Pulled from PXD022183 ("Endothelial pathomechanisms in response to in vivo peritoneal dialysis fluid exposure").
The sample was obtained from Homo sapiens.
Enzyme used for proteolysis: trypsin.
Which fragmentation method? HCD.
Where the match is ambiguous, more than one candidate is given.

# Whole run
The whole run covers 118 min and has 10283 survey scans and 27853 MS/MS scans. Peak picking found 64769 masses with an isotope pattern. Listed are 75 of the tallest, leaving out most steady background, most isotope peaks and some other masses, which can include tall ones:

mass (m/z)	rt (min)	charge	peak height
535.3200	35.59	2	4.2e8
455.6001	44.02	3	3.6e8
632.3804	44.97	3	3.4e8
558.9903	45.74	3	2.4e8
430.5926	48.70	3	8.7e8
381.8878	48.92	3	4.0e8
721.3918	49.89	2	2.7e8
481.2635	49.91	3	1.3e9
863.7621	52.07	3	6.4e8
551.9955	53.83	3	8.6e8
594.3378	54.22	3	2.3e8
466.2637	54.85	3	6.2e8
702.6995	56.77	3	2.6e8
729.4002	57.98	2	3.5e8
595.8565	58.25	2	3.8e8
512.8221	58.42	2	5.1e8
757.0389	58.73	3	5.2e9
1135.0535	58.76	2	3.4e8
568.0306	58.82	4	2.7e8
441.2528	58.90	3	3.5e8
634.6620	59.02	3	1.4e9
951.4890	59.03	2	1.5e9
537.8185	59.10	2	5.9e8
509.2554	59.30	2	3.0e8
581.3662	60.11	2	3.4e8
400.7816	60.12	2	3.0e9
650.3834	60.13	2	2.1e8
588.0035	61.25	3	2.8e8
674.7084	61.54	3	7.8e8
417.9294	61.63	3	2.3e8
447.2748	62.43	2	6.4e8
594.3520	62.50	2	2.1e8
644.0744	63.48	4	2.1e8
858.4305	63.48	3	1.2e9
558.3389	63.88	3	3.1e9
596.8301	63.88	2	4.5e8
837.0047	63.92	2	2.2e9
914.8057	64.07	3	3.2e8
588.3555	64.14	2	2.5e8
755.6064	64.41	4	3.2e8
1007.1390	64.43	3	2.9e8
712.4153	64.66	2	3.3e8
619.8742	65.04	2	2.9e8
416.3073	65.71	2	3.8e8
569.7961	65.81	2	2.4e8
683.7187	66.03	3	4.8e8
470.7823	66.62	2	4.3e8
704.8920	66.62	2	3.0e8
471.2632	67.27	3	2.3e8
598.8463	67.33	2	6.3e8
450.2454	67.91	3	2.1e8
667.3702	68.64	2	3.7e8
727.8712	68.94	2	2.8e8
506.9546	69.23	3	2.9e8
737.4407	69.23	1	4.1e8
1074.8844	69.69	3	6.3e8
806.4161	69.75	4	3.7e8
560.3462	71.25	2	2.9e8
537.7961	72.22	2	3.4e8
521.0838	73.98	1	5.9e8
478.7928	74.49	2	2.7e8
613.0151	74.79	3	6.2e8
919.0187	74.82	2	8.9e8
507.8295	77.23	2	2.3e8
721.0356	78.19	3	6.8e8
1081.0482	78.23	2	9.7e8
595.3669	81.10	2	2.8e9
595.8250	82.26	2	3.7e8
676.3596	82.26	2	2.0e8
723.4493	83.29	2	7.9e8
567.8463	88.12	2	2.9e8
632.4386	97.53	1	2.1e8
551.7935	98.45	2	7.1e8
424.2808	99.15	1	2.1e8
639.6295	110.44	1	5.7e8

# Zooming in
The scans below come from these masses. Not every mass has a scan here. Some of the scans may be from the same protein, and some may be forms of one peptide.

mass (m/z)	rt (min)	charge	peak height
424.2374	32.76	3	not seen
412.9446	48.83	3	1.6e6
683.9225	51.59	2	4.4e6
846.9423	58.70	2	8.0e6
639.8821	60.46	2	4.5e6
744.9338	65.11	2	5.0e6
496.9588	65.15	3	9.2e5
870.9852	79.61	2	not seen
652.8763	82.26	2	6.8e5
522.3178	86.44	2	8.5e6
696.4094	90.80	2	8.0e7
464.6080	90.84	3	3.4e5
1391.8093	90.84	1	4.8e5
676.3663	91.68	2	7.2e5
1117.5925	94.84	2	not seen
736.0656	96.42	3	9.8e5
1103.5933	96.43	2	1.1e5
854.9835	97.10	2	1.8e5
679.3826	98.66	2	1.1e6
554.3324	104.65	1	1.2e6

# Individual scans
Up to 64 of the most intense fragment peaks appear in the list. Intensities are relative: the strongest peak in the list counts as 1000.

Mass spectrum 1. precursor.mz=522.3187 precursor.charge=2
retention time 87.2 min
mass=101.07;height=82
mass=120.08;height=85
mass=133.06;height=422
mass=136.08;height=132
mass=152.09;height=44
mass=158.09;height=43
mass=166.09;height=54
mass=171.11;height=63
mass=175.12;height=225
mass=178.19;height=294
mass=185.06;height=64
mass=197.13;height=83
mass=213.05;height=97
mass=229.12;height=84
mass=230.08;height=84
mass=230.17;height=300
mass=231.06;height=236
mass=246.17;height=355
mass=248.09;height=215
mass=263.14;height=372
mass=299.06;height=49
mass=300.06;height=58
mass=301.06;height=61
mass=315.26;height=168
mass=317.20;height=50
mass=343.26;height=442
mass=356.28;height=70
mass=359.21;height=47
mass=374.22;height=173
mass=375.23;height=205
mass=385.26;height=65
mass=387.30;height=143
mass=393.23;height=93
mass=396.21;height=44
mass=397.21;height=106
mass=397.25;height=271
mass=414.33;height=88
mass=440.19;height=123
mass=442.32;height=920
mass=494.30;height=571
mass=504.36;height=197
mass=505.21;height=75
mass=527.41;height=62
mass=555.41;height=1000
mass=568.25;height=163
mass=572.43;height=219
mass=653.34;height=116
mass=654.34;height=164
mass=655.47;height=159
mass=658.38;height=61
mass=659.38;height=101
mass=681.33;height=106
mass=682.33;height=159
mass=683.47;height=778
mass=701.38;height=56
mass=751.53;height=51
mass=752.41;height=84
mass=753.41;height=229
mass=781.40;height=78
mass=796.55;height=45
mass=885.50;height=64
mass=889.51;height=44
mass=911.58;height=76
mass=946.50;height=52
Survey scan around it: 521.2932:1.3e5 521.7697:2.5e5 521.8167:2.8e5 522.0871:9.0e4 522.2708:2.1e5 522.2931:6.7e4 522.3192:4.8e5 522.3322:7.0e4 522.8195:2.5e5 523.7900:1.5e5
Peaks accounted for: immonium Q 101.07 | y1 133.06 | ID internal 229.12 | y2-H2O 230.08 | cleaved tag 230.17 | y2-NH3 231.06 | y2 248.09 | a1 315.26 | b1 343.26 | a2 414.33 | b2 442.32 | a3 527.41 | b3 555.41 | a4 655.47 | b4 683.47 | y6 701.38 | b5 796.55 | b6 911.58
Rank 1: [+229.1629]-IVLQIDN
Estimated probability: 0.98
From: Keratin, type I cytoskeletal 19 (KRT19, P08727) (or a close relative)

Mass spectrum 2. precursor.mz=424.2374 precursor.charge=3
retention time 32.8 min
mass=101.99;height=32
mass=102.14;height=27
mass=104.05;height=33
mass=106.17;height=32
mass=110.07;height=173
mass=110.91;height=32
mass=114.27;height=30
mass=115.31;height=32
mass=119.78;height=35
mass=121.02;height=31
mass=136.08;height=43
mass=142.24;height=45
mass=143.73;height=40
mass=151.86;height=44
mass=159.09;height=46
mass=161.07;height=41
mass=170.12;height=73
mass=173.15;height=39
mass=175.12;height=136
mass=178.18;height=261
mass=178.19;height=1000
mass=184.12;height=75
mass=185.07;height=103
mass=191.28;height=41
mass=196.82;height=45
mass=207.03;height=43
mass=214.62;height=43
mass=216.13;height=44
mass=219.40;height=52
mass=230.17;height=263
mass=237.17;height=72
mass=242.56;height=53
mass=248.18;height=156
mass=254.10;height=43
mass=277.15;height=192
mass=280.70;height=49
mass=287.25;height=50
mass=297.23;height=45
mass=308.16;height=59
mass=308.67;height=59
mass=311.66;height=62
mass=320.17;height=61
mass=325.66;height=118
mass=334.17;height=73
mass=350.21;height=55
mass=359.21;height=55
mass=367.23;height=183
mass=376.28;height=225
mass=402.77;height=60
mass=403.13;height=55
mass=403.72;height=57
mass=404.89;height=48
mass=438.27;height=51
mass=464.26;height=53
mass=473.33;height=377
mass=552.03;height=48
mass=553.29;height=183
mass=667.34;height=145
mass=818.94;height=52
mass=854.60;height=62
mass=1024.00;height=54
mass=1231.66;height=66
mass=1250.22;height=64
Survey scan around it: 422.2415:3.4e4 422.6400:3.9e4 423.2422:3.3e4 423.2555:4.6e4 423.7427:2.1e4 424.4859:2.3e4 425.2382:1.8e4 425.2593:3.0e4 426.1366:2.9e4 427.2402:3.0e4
Peaks accounted for: immonium M 104.05 | immonium H 110.07 | b1²⁺ 184.12 | cleaved tag 230.17 | y2²⁺ 237.17 | b3²⁺ 277.15 | b4-NH3²⁺ 325.66 | b4²⁺ 334.17 | b1 367.23 | y1 376.28 | b2 438.27 | y2 473.33 | b3 553.29 | b4 667.34
Rank 1: [+229.1629]-HADNMPK[+229.1629]
Estimated probability: 0.98
From: Nck-associated protein 1 (NCKAP1, Q9Y2A7)

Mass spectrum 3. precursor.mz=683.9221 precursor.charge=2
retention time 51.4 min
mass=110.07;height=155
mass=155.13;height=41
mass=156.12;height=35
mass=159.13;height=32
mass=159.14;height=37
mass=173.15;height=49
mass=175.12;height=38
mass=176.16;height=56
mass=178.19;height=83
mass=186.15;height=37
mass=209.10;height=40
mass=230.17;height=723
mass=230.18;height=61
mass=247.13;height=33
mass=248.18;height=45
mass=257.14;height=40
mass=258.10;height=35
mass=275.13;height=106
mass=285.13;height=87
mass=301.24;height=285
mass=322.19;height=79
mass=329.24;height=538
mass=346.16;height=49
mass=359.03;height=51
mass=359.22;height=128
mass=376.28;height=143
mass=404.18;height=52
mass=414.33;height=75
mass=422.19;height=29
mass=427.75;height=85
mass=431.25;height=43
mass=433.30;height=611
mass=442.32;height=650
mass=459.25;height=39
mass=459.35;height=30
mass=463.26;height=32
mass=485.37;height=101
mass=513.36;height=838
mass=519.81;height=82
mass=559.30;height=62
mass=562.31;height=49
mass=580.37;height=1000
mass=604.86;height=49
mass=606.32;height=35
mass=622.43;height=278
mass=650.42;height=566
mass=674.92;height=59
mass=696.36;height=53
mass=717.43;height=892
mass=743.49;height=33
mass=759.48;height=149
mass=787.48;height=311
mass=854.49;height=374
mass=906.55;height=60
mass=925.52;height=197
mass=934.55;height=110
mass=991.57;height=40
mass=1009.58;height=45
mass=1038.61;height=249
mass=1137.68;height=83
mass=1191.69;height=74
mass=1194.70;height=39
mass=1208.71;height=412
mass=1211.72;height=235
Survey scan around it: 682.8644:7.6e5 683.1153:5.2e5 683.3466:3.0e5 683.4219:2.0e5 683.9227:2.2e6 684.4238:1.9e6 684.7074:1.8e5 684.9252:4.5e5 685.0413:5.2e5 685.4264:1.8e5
Peaks accounted for: immonium H 110.07 | cleaved tag 230.17 | y4²⁺ 359.22 | y1 376.28 | y2 433.30 | y3 580.37 | a4 622.43 | b4 650.42 | p-H2O²⁺ 674.92 | y4 717.43 | a5 759.48 | b5 787.48 | a6 906.55 | b6 934.55 | b7 991.57
Rank 1: [+229.1629]-AHVLHFGK[+229.1629]
Estimated probability: 0.75
From: Mini-chromosome maintenance complex-binding protein (MCMBP, Q9BTE3), if the peptide is right

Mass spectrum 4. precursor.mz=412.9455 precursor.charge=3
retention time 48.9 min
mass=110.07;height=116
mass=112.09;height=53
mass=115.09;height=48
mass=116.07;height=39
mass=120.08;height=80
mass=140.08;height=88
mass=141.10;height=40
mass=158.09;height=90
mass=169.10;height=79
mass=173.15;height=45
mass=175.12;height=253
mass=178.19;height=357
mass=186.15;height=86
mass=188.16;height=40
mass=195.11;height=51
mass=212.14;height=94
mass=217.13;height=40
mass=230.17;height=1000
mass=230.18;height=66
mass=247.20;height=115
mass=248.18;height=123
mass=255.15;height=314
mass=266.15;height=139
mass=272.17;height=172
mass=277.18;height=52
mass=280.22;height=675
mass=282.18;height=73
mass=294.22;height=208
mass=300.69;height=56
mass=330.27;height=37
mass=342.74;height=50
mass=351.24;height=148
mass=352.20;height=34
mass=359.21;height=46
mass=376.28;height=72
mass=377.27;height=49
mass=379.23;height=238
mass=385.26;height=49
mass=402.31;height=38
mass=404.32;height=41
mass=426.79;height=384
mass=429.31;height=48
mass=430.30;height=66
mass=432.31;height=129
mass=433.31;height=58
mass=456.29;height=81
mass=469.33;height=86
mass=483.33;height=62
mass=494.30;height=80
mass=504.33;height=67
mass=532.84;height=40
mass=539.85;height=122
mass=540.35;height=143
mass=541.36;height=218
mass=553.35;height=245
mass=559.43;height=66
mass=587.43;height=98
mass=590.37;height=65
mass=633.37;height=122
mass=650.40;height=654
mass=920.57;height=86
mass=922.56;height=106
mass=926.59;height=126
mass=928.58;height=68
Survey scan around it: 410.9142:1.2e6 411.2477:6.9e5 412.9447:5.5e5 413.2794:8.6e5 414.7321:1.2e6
Peaks accounted for: immonium R-NH3 112.09 | y1-NH3 158.09 | y1 175.12 | cleaved tag 230.17 | y2-NH3 255.15 | PPA internal 266.15 | y2 272.17 | y5²⁺ 277.18 | PAL internal 282.18 | b1²⁺ 294.22 | b2²⁺ 342.74 | PPAL internal 379.23 | y3 385.26 | b4²⁺ 426.79 | y4 456.29 | b5²⁺ 483.33 | y5 553.35 | a1 559.43 | b1 587.43 | y6-NH3 633.37 | y6 650.40
Rank 1: [+229.1629]-K[+229.1629]PPALPR
Estimated probability: 0.99
From: Retinaldehyde dehydrogenase 3 (ALDH1A3, P47895)

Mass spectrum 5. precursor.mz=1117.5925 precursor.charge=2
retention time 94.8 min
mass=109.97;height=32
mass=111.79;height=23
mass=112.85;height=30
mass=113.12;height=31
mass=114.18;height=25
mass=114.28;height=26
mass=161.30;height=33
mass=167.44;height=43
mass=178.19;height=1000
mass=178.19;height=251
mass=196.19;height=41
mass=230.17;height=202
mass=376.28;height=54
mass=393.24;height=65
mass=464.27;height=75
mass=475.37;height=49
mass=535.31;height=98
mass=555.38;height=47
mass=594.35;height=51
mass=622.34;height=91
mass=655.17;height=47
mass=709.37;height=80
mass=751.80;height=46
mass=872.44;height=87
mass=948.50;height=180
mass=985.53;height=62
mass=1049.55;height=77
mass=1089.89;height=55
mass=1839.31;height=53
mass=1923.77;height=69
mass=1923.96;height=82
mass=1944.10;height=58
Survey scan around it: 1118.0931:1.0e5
Peaks accounted for: cleaved tag 230.17 | y1 376.28 | b1 393.24 | b2 464.27 | b3 535.31 | y2 594.35 | b4 622.34 | b5 709.37 | b6 872.44 | y5 948.50 | b7 985.53 | y6 1049.55
Rank 1: [+229.1629]-YAASSYLSLTPEQW[+31.9898]K[+229.1629]
Estimated probability: 0.90
From: Immunoglobulin lambda constant 2 (IGLC2, P0DOY2) (or a close relative)

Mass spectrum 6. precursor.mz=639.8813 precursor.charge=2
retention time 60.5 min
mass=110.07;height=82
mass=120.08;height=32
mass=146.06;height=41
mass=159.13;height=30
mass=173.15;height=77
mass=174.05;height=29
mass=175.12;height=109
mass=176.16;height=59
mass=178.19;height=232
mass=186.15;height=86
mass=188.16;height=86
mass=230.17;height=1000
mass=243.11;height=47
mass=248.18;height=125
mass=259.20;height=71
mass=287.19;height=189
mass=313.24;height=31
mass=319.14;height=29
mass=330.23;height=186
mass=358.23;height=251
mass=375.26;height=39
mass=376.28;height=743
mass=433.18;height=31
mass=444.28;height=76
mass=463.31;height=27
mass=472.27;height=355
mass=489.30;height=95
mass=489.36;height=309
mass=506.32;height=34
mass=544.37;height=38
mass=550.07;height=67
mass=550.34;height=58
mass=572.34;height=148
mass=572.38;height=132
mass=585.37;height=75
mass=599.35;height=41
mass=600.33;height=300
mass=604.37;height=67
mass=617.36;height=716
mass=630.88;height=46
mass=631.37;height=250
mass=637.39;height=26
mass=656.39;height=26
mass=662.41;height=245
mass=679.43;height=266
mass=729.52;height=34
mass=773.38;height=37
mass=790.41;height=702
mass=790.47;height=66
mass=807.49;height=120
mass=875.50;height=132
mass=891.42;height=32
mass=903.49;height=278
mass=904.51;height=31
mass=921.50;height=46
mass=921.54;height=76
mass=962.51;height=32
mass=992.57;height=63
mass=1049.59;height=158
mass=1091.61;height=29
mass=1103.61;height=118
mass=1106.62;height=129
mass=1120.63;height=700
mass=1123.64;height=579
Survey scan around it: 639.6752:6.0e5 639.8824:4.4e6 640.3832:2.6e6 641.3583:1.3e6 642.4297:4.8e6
Peaks accounted for: cleaved tag 230.17 | NQ internal 243.11 | a1 259.20 | b1 287.19 | QW[+3.9949] internal 319.14 | a2 330.23 | b2 358.23 | y1 376.28 | NQW[+3.9949] internal 433.18 | a3 444.28 | b3 472.27 | y2 489.36 | a4 572.34 | b4 600.33 | p-H2O²⁺ 630.88 | p-NH3²⁺ 631.37 | y3-NH3 662.41 | y3 679.43 | b5-NH3 773.38 | b5 790.41 | y4-NH3 790.47 | y4 807.49 | a6 875.50 | b6 903.49 | y5-NH3 904.51 | y5 921.54 | y6 992.57
Rank 1: [+229.1629]-GANQW[+3.9949]IK[+229.1629]
Estimated probability: 0.90
From: Pyruvate dehydrogenase E1 component subunit alpha, somatic form, mitochondrial (PDHA1, P08559)

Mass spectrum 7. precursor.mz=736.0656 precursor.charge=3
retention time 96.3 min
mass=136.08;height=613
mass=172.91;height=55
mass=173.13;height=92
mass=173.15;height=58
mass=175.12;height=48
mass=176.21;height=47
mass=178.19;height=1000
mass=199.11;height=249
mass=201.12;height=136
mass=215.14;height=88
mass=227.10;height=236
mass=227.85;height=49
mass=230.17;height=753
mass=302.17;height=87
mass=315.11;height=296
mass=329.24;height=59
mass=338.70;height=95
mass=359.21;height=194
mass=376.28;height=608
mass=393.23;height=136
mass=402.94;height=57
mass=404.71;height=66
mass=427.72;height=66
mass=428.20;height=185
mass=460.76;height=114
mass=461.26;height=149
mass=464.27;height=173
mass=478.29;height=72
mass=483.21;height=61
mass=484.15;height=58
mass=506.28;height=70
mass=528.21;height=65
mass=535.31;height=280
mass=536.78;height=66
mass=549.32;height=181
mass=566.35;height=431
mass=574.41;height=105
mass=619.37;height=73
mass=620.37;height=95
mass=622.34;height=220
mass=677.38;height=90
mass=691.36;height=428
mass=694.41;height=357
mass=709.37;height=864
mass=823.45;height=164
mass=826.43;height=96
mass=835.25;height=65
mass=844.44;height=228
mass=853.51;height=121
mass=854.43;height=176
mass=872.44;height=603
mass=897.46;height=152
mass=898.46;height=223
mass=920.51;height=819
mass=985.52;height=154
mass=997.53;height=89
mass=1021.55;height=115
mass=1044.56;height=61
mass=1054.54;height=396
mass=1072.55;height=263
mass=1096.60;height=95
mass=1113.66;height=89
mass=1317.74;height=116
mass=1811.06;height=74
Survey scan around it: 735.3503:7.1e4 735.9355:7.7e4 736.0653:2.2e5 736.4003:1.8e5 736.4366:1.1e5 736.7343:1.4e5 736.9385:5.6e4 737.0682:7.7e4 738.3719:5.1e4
Compared with scan 5, the neutral mass is about 28.00 Da lighter. Recurring here: that scan's b1, b2, b3, b4, b5, b6, b7 and y1. Moved by the same mass: that scan's y2 to 566.35, y5 to 920.51, y6 to 1021.55.
Peaks accounted for: immonium Y 136.08 | LS-CO internal 173.13 | TP internal 199.11 | LS internal 201.12 | LT internal 215.14 | PE internal 227.10 | cleaved tag 230.17 | SLT internal 302.17 | y1 376.28 | b1 393.23 | y5²⁺ 460.76 | b2 464.27 | b3 535.31 | y2-NH3 549.32 | y2 566.35 | b4 622.34 | y3-NH3 677.38 | b5-H2O 691.36 | y3 694.41 | b5 709.37 | y4 823.45 | a6 844.44 | b6-H2O 854.43 | b6 872.44 | y5 920.51 | b7 985.52 | y6 1021.55 | a8 1044.56 | b8-H2O 1054.54 | b8 1072.55 | y9-NH3 1317.74
Rank 1: [+229.1629]-YAASSYLSLTPEQW[+3.9949]K[+229.1629]
Estimated probability: 0.90
From: Immunoglobulin lambda constant 2 (IGLC2, P0DOY2) (or a close relative)

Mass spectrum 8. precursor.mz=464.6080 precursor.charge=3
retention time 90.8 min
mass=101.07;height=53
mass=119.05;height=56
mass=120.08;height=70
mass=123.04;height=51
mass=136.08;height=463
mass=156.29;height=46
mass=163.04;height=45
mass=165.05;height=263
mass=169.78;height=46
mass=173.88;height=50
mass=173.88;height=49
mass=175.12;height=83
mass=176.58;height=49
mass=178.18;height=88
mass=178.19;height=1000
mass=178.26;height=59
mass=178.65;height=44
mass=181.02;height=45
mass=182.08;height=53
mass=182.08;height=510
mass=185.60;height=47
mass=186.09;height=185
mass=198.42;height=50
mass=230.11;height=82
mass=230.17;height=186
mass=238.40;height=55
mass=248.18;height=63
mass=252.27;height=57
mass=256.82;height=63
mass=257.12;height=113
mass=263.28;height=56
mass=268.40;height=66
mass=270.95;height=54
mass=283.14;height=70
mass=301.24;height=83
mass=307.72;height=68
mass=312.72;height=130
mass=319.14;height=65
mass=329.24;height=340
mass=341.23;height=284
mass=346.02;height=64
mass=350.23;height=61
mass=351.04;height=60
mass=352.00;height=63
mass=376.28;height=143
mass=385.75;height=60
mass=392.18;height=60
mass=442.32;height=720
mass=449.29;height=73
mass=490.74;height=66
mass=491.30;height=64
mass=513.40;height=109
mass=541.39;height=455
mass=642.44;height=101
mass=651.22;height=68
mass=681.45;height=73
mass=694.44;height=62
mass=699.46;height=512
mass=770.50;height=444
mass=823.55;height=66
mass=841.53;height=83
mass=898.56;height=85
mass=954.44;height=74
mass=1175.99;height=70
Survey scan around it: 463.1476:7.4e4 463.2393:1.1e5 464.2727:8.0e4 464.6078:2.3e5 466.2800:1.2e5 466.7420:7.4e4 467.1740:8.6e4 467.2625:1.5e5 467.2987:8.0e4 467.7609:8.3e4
Peaks accounted for: immonium Q 101.07 | immonium Y 136.08 | y1 182.08 | GQ internal 186.09 | TGA internal 230.11 | cleaved tag 230.17 | AGQ internal 257.12 | a1 301.24 | b1 329.24 | b2 442.32 | a3 513.40 | b3 541.39 | b4 642.44 | b5-H2O 681.45 | b5 699.46 | b6 770.50 | b7 841.53 | b8 898.56
Rank 1: [+229.1629]-VLVTGAAGQIAY
Estimated probability: 0.99
From: Malate dehydrogenase, cytoplasmic (MDH1, P40925)

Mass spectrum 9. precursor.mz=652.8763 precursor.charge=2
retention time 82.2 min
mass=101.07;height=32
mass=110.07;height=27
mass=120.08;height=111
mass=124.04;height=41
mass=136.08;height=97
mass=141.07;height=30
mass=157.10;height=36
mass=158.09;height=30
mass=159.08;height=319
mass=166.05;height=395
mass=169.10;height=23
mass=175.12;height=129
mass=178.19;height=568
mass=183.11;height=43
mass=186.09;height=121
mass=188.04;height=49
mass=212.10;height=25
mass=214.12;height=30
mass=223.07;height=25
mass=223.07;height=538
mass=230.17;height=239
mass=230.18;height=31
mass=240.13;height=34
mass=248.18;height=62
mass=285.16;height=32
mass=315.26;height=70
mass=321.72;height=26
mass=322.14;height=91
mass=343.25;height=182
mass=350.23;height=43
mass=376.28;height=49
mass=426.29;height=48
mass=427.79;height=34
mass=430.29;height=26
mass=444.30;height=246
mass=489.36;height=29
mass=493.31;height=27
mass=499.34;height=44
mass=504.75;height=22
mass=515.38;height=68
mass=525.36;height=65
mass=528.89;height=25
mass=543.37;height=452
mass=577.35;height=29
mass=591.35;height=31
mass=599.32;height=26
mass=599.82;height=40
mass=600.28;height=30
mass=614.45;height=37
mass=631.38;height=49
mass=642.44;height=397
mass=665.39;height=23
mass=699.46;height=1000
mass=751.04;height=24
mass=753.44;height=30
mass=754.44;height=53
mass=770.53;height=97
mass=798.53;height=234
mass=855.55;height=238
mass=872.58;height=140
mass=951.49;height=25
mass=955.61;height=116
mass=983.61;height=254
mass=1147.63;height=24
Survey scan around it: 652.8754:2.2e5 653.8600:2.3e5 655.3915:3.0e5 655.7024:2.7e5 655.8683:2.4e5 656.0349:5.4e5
Peaks accounted for: immonium Q 101.07 | VG internal 157.10 | GQ-CO internal 158.09 | y2-CH4SO 159.08 | y1 166.05 | GQ internal 186.09 | GVG internal 214.12 | y2 223.07 | cleaved tag 230.17 | VGQ internal 285.16 | a1 315.26 | y3 322.14 | b1 343.25 | b2-H2O 426.29 | b2 444.30 | a3 515.38 | b3-H2O 525.36 | b3 543.37 | y7-CH4SO 599.32 | a4 614.45 | b4 642.44 | b5 699.46 | a6 770.53 | b6 798.53 | b7 855.55 | a8 955.61 | b8 983.61
Rank 1: [+229.1629]-ITVVGVGQVGM[+15.9949]
Estimated probability: 0.99
From: L-lactate dehydrogenase B chain (LDHB, P07195)

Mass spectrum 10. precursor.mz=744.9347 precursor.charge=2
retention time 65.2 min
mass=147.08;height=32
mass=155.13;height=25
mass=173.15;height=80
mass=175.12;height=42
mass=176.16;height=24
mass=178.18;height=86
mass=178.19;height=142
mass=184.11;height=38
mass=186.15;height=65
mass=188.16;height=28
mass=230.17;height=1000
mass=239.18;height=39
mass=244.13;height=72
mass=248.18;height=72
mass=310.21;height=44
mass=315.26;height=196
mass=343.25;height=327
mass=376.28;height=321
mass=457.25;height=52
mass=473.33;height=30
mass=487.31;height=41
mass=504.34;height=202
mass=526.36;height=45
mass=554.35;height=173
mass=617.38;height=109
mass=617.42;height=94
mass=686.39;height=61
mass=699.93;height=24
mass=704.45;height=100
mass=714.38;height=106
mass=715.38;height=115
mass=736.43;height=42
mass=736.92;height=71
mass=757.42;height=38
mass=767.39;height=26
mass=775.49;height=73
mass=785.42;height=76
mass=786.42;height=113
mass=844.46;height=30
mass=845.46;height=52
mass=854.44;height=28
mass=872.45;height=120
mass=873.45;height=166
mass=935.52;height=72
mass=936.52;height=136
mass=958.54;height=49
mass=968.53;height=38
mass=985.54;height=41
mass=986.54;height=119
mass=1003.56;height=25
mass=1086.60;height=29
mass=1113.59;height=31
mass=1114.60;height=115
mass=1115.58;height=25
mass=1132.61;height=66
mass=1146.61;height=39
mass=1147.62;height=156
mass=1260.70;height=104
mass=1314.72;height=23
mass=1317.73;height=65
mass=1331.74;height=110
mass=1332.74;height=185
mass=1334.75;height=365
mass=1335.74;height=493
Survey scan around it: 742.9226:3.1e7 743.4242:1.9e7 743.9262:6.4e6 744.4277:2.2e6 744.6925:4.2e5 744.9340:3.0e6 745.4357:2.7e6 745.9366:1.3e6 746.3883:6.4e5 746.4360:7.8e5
Peaks accounted for: cleaved tag 230.17 | y1 376.28 | y2-NH3 487.31 | y2 504.34 | a4 526.36 | b4 554.35 | y3 617.42 | a5 686.39 | y4 704.45 | b5 714.38 | p-NH3²⁺ 736.43 | a6 757.42 | y5 775.49 | b6 785.42 | a7 844.46 | b7-H2O 854.44 | b7 872.45 | y6 935.52 | b8 985.54 | b9 1113.59
Rank 1: QRLRC[+57.0215]ASIQK[+229.1629]
Estimated probability: 0.99
From: Albumin (ALB, P02769, Bos taurus), a common contaminant

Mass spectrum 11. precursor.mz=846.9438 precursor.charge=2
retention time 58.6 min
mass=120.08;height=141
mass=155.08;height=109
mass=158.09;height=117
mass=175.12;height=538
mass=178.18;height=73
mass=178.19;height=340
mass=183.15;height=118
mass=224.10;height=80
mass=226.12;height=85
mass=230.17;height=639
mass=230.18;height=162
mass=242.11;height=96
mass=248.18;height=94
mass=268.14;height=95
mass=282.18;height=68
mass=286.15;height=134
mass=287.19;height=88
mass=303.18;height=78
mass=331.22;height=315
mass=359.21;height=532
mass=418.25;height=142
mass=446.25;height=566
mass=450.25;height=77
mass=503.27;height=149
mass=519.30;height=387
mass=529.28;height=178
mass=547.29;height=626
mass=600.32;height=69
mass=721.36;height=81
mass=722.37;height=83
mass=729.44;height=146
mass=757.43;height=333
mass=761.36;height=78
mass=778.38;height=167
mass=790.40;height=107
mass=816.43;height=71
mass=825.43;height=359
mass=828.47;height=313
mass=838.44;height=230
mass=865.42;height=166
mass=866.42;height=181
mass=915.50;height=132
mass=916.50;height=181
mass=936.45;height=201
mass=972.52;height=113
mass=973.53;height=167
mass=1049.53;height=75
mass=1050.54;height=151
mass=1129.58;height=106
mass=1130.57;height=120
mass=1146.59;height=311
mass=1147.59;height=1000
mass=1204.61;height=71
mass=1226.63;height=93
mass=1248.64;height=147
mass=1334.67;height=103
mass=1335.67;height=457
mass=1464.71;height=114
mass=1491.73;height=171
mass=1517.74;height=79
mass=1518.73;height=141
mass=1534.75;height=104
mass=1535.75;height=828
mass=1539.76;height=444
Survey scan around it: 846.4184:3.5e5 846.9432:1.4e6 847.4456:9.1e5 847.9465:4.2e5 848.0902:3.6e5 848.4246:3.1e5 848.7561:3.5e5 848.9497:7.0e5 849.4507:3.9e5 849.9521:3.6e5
Peaks accounted for: immonium F 120.08 | GP internal 155.08 | y1-NH3 158.09 | y1 175.12 | SGP-H2O internal 224.10 | cleaved tag 230.17 | SGP internal 242.11 | PLA internal 282.18 | y2-NH3 286.15 | y2 303.18 | a1 331.22 | b1 359.21 | a2 418.25 | b2 446.25 | y3 450.25 | a3 519.30 | b3-H2O 529.28 | b3 547.29 | y6 721.36 | a5 729.44 | b5 757.43 | y7-NH3 761.36 | y7 778.38 | b6 828.47 | p-NH3²⁺ 838.44 | y8 865.42 | y8 13C 866.42 | b7 915.50 | y9 936.45 | b8 972.52 | y10 1049.53 | y11 1146.59 | y13 1334.67
Rank 1: [+229.1629]-ESTPLASGPSSFQR
Estimated probability: 0.99
From: Smoothelin (SMTN, P53814)

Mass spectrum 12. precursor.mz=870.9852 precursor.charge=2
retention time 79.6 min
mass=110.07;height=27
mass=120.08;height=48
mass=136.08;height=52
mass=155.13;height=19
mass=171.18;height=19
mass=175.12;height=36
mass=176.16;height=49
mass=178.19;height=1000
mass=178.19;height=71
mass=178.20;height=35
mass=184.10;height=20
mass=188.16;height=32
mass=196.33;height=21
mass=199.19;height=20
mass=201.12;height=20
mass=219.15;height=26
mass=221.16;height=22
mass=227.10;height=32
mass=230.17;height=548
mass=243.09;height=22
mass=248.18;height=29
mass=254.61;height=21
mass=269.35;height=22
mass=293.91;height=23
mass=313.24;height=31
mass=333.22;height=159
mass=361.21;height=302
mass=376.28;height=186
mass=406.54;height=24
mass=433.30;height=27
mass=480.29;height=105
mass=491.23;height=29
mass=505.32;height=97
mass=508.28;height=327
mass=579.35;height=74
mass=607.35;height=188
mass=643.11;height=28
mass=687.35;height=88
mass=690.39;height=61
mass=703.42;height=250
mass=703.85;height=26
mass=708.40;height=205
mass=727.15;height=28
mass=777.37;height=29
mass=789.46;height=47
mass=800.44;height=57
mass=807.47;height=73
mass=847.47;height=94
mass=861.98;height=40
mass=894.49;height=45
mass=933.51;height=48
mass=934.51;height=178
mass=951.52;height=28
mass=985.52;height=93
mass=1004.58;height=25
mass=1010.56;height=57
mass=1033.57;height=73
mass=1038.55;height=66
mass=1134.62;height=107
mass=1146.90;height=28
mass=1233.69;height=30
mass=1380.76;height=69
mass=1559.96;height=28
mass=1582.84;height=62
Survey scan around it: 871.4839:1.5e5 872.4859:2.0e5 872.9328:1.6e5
Peaks accounted for: immonium F 120.08 | VT internal 201.12 | cleaved tag 230.17 | a1 333.22 | b1 361.21 | y1 376.28 | a2 480.29 | y2 505.32 | b2 508.28 | a3 579.35 | b3 607.35 | b4-H2O 690.39 | y4 703.42 | b4 708.40 | b5-H2O 789.46 | b5 807.47 | y6 847.47 | p-H2O²⁺ 861.98 | b6 894.49 | b7-H2O 933.51 | y7 934.51 | b7 951.52 | a8 1010.56 | y8 1033.57 | b8 1038.55 | y9 1134.62 | y10 1233.69 | y11 1380.76
Rank 1: [+229.1629]-MFVTVSGSPTEK[+229.1629]
Estimated probability: 0.99
From: LRP chaperone MESD (MESD, Q14696)

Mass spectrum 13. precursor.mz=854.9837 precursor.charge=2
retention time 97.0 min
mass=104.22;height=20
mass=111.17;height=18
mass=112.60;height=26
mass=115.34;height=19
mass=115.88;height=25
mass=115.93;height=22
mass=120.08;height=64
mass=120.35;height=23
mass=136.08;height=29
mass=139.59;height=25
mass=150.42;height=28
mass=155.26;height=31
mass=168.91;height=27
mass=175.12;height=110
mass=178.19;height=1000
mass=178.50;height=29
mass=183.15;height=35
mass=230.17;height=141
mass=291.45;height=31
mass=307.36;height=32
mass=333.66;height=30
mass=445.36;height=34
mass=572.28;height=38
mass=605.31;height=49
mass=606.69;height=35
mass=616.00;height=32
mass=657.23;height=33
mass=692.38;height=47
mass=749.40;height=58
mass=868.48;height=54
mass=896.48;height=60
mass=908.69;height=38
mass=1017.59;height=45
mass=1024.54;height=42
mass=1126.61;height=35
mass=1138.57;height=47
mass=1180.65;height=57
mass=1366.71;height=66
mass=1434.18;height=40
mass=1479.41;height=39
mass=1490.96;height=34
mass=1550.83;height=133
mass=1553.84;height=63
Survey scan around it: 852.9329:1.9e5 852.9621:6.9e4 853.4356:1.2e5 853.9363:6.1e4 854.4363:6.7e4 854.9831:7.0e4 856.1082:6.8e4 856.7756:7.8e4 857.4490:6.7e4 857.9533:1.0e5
Peaks accounted for: immonium F 120.08 | immonium Y 136.08 | y1 175.12 | cleaved tag 230.17 | b4 692.38 | b5 749.40 | a6 868.48 | b6 896.48 | y9 1017.59 | b7 1024.54 | b8 1138.57 | y10 1180.65 | y12 1366.71
Rank 1: [+229.1629]-LGEYGFQNALIVR
Estimated probability: 0.99
From: Albumin (ALB, P02769, Bos taurus), a common contaminant

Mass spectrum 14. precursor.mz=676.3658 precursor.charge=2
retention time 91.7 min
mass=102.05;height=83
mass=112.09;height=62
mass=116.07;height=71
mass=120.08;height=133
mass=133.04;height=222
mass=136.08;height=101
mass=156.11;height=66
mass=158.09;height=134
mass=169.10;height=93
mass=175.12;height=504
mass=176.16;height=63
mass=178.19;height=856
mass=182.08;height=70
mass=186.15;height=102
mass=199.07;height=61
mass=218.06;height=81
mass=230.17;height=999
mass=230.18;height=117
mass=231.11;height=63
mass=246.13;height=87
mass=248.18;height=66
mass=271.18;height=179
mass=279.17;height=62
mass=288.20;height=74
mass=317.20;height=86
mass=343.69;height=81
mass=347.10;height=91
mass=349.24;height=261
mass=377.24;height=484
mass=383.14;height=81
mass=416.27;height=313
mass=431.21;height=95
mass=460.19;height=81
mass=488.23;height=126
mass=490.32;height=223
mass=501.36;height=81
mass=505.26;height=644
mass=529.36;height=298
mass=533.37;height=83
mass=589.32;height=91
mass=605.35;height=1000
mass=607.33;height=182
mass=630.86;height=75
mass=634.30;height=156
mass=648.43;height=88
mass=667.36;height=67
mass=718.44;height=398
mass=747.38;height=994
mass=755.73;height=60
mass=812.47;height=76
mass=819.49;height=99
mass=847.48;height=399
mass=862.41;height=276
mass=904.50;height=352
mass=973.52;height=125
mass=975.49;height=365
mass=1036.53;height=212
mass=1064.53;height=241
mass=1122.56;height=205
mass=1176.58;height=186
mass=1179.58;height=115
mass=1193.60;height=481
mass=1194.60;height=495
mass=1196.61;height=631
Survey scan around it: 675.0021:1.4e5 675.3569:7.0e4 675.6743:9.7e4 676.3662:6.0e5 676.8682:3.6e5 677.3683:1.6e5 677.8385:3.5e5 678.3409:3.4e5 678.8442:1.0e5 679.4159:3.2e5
Peaks accounted for: immonium E 102.05 | immonium R-NH3 112.09 | immonium F 120.08 | immonium C(cam) 133.04 | y1-NH3 158.09 | y1 175.12 | GC[+57.0215] internal 218.06 | cleaved tag 230.17 | y2-NH3 271.18 | y2 288.20 | EGC[+57.0215] internal 347.10 | a1 349.24 | b1 377.24 | y3-NH3 431.21 | LEGC[+57.0215] internal 460.19 | y4-NH3 488.23 | b2 490.32 | y4 505.26 | b3 605.35 | y5 634.30 | p-H2O²⁺ 667.36 | b4 718.44 | y6 747.38 | b5 847.48 | y7 862.41 | b6 904.50 | y8 975.49 | a7 1036.53 | b7 1064.53
Rank 1: [+229.1629]-FIDLEGC[+57.0215]IR
Estimated probability: 0.99
From: Retinaldehyde dehydrogenase 3 (ALDH1A3, P47895)

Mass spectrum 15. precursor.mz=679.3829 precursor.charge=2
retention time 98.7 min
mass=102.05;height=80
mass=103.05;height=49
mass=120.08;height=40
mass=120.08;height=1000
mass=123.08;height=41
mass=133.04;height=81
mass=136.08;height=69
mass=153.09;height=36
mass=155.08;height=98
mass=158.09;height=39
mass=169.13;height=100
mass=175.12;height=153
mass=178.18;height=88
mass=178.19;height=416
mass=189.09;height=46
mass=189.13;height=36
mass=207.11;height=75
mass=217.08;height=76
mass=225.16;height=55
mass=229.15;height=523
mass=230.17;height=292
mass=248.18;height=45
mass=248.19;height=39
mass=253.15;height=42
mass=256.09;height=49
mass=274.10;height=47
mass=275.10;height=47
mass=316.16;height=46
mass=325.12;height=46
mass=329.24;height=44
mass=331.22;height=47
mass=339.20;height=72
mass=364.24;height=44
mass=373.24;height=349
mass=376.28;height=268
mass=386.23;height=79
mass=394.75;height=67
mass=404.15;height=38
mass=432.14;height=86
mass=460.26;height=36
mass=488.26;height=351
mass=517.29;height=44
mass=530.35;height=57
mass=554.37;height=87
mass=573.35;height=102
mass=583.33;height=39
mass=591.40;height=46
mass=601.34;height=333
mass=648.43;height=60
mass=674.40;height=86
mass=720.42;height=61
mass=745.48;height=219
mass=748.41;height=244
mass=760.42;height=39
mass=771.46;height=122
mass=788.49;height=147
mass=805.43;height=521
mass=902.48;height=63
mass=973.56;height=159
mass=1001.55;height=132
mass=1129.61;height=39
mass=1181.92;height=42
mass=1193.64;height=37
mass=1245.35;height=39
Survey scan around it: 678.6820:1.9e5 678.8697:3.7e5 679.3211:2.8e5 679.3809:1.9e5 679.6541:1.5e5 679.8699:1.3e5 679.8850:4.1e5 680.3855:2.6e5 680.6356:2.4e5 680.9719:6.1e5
Peaks accounted for: immonium E 102.05 | immonium F 120.08 | GP internal 155.08 | y2 229.15 | cleaved tag 230.17 | a1 331.22 | y3-H2O 339.20 | a2 460.26 | b2 488.26 | a3 573.35 | b3-H2O 583.33 | b3 601.34 | a4 720.42 | b4 748.41 | b5 805.43 | b6 902.48 | a7 973.56 | b7 1001.55 | b8 1129.61
Rank 1: [+229.1629]-EEIFGPVQPI
Estimated probability: 0.95
From: Retinaldehyde dehydrogenase 3 (ALDH1A3, P47895) (or a close relative)

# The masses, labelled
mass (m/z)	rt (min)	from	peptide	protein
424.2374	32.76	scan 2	[+229.1629]-HADNMPK[+229.1629]	NCKAP1
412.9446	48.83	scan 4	[+229.1629]-K[+229.1629]PPALPR	ALDH1A3
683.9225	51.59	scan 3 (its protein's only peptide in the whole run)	[+229.1629]-AHVLHFGK[+229.1629] (uncertain)	MCMBP, if the peptide is right (rests on one peptide)
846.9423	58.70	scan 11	[+229.1629]-ESTPLASGPSSFQR	SMTN
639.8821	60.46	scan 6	[+229.1629]-GANQW[+3.9949]IK[+229.1629]	PDHA1
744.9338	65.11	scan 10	QRLRC[+57.0215]ASIQK[+229.1629]	ALB of Bos taurus, a contaminant
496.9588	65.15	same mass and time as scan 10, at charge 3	QRLRC[+57.0215]ASIQK[+229.1629]	ALB of Bos taurus, a contaminant
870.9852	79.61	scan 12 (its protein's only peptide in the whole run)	[+229.1629]-MFVTVSGSPTEK[+229.1629]	MESD (rests on one peptide)
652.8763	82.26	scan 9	[+229.1629]-ITVVGVGQVGM[+15.9949]	LDHB
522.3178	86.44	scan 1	[+229.1629]-IVLQIDN	KRT19 (or a close relative)
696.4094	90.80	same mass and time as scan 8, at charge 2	[+229.1629]-VLVTGAAGQIAY	MDH1
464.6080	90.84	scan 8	[+229.1629]-VLVTGAAGQIAY	MDH1
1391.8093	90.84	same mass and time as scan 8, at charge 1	[+229.1629]-VLVTGAAGQIAY	MDH1
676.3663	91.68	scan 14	[+229.1629]-FIDLEGC[+57.0215]IR	ALDH1A3
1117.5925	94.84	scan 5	[+229.1629]-YAASSYLSLTPEQW[+31.9898]K[+229.1629]	IGLC2 (or a close relative)
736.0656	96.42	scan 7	[+229.1629]-YAASSYLSLTPEQW[+3.9949]K[+229.1629]	IGLC2 (or a close relative)
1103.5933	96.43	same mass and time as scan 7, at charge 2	[+229.1629]-YAASSYLSLTPEQW[+3.9949]K[+229.1629]	IGLC2 (or a close relative)
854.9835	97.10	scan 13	[+229.1629]-LGEYGFQNALIVR	ALB of Bos taurus, a contaminant
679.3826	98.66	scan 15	[+229.1629]-EEIFGPVQPI	ALDH1A3 (or a close relative)
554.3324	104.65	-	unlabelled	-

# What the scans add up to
- Scans 4, 14 and 15: 3 peptides of Retinaldehyde dehydrogenase 3 (ALDH1A3, P47895). These scans cover residues 16-22, 131-139 and 410-419 of its 512 residues. 1 of the peptides could also come from a close relative.
- Scans 10 and 13: 2 peptides of Albumin (ALB, P02769, Bos taurus), a common contaminant. These scans cover residues 219-228 and 421-433 of its 607 residues.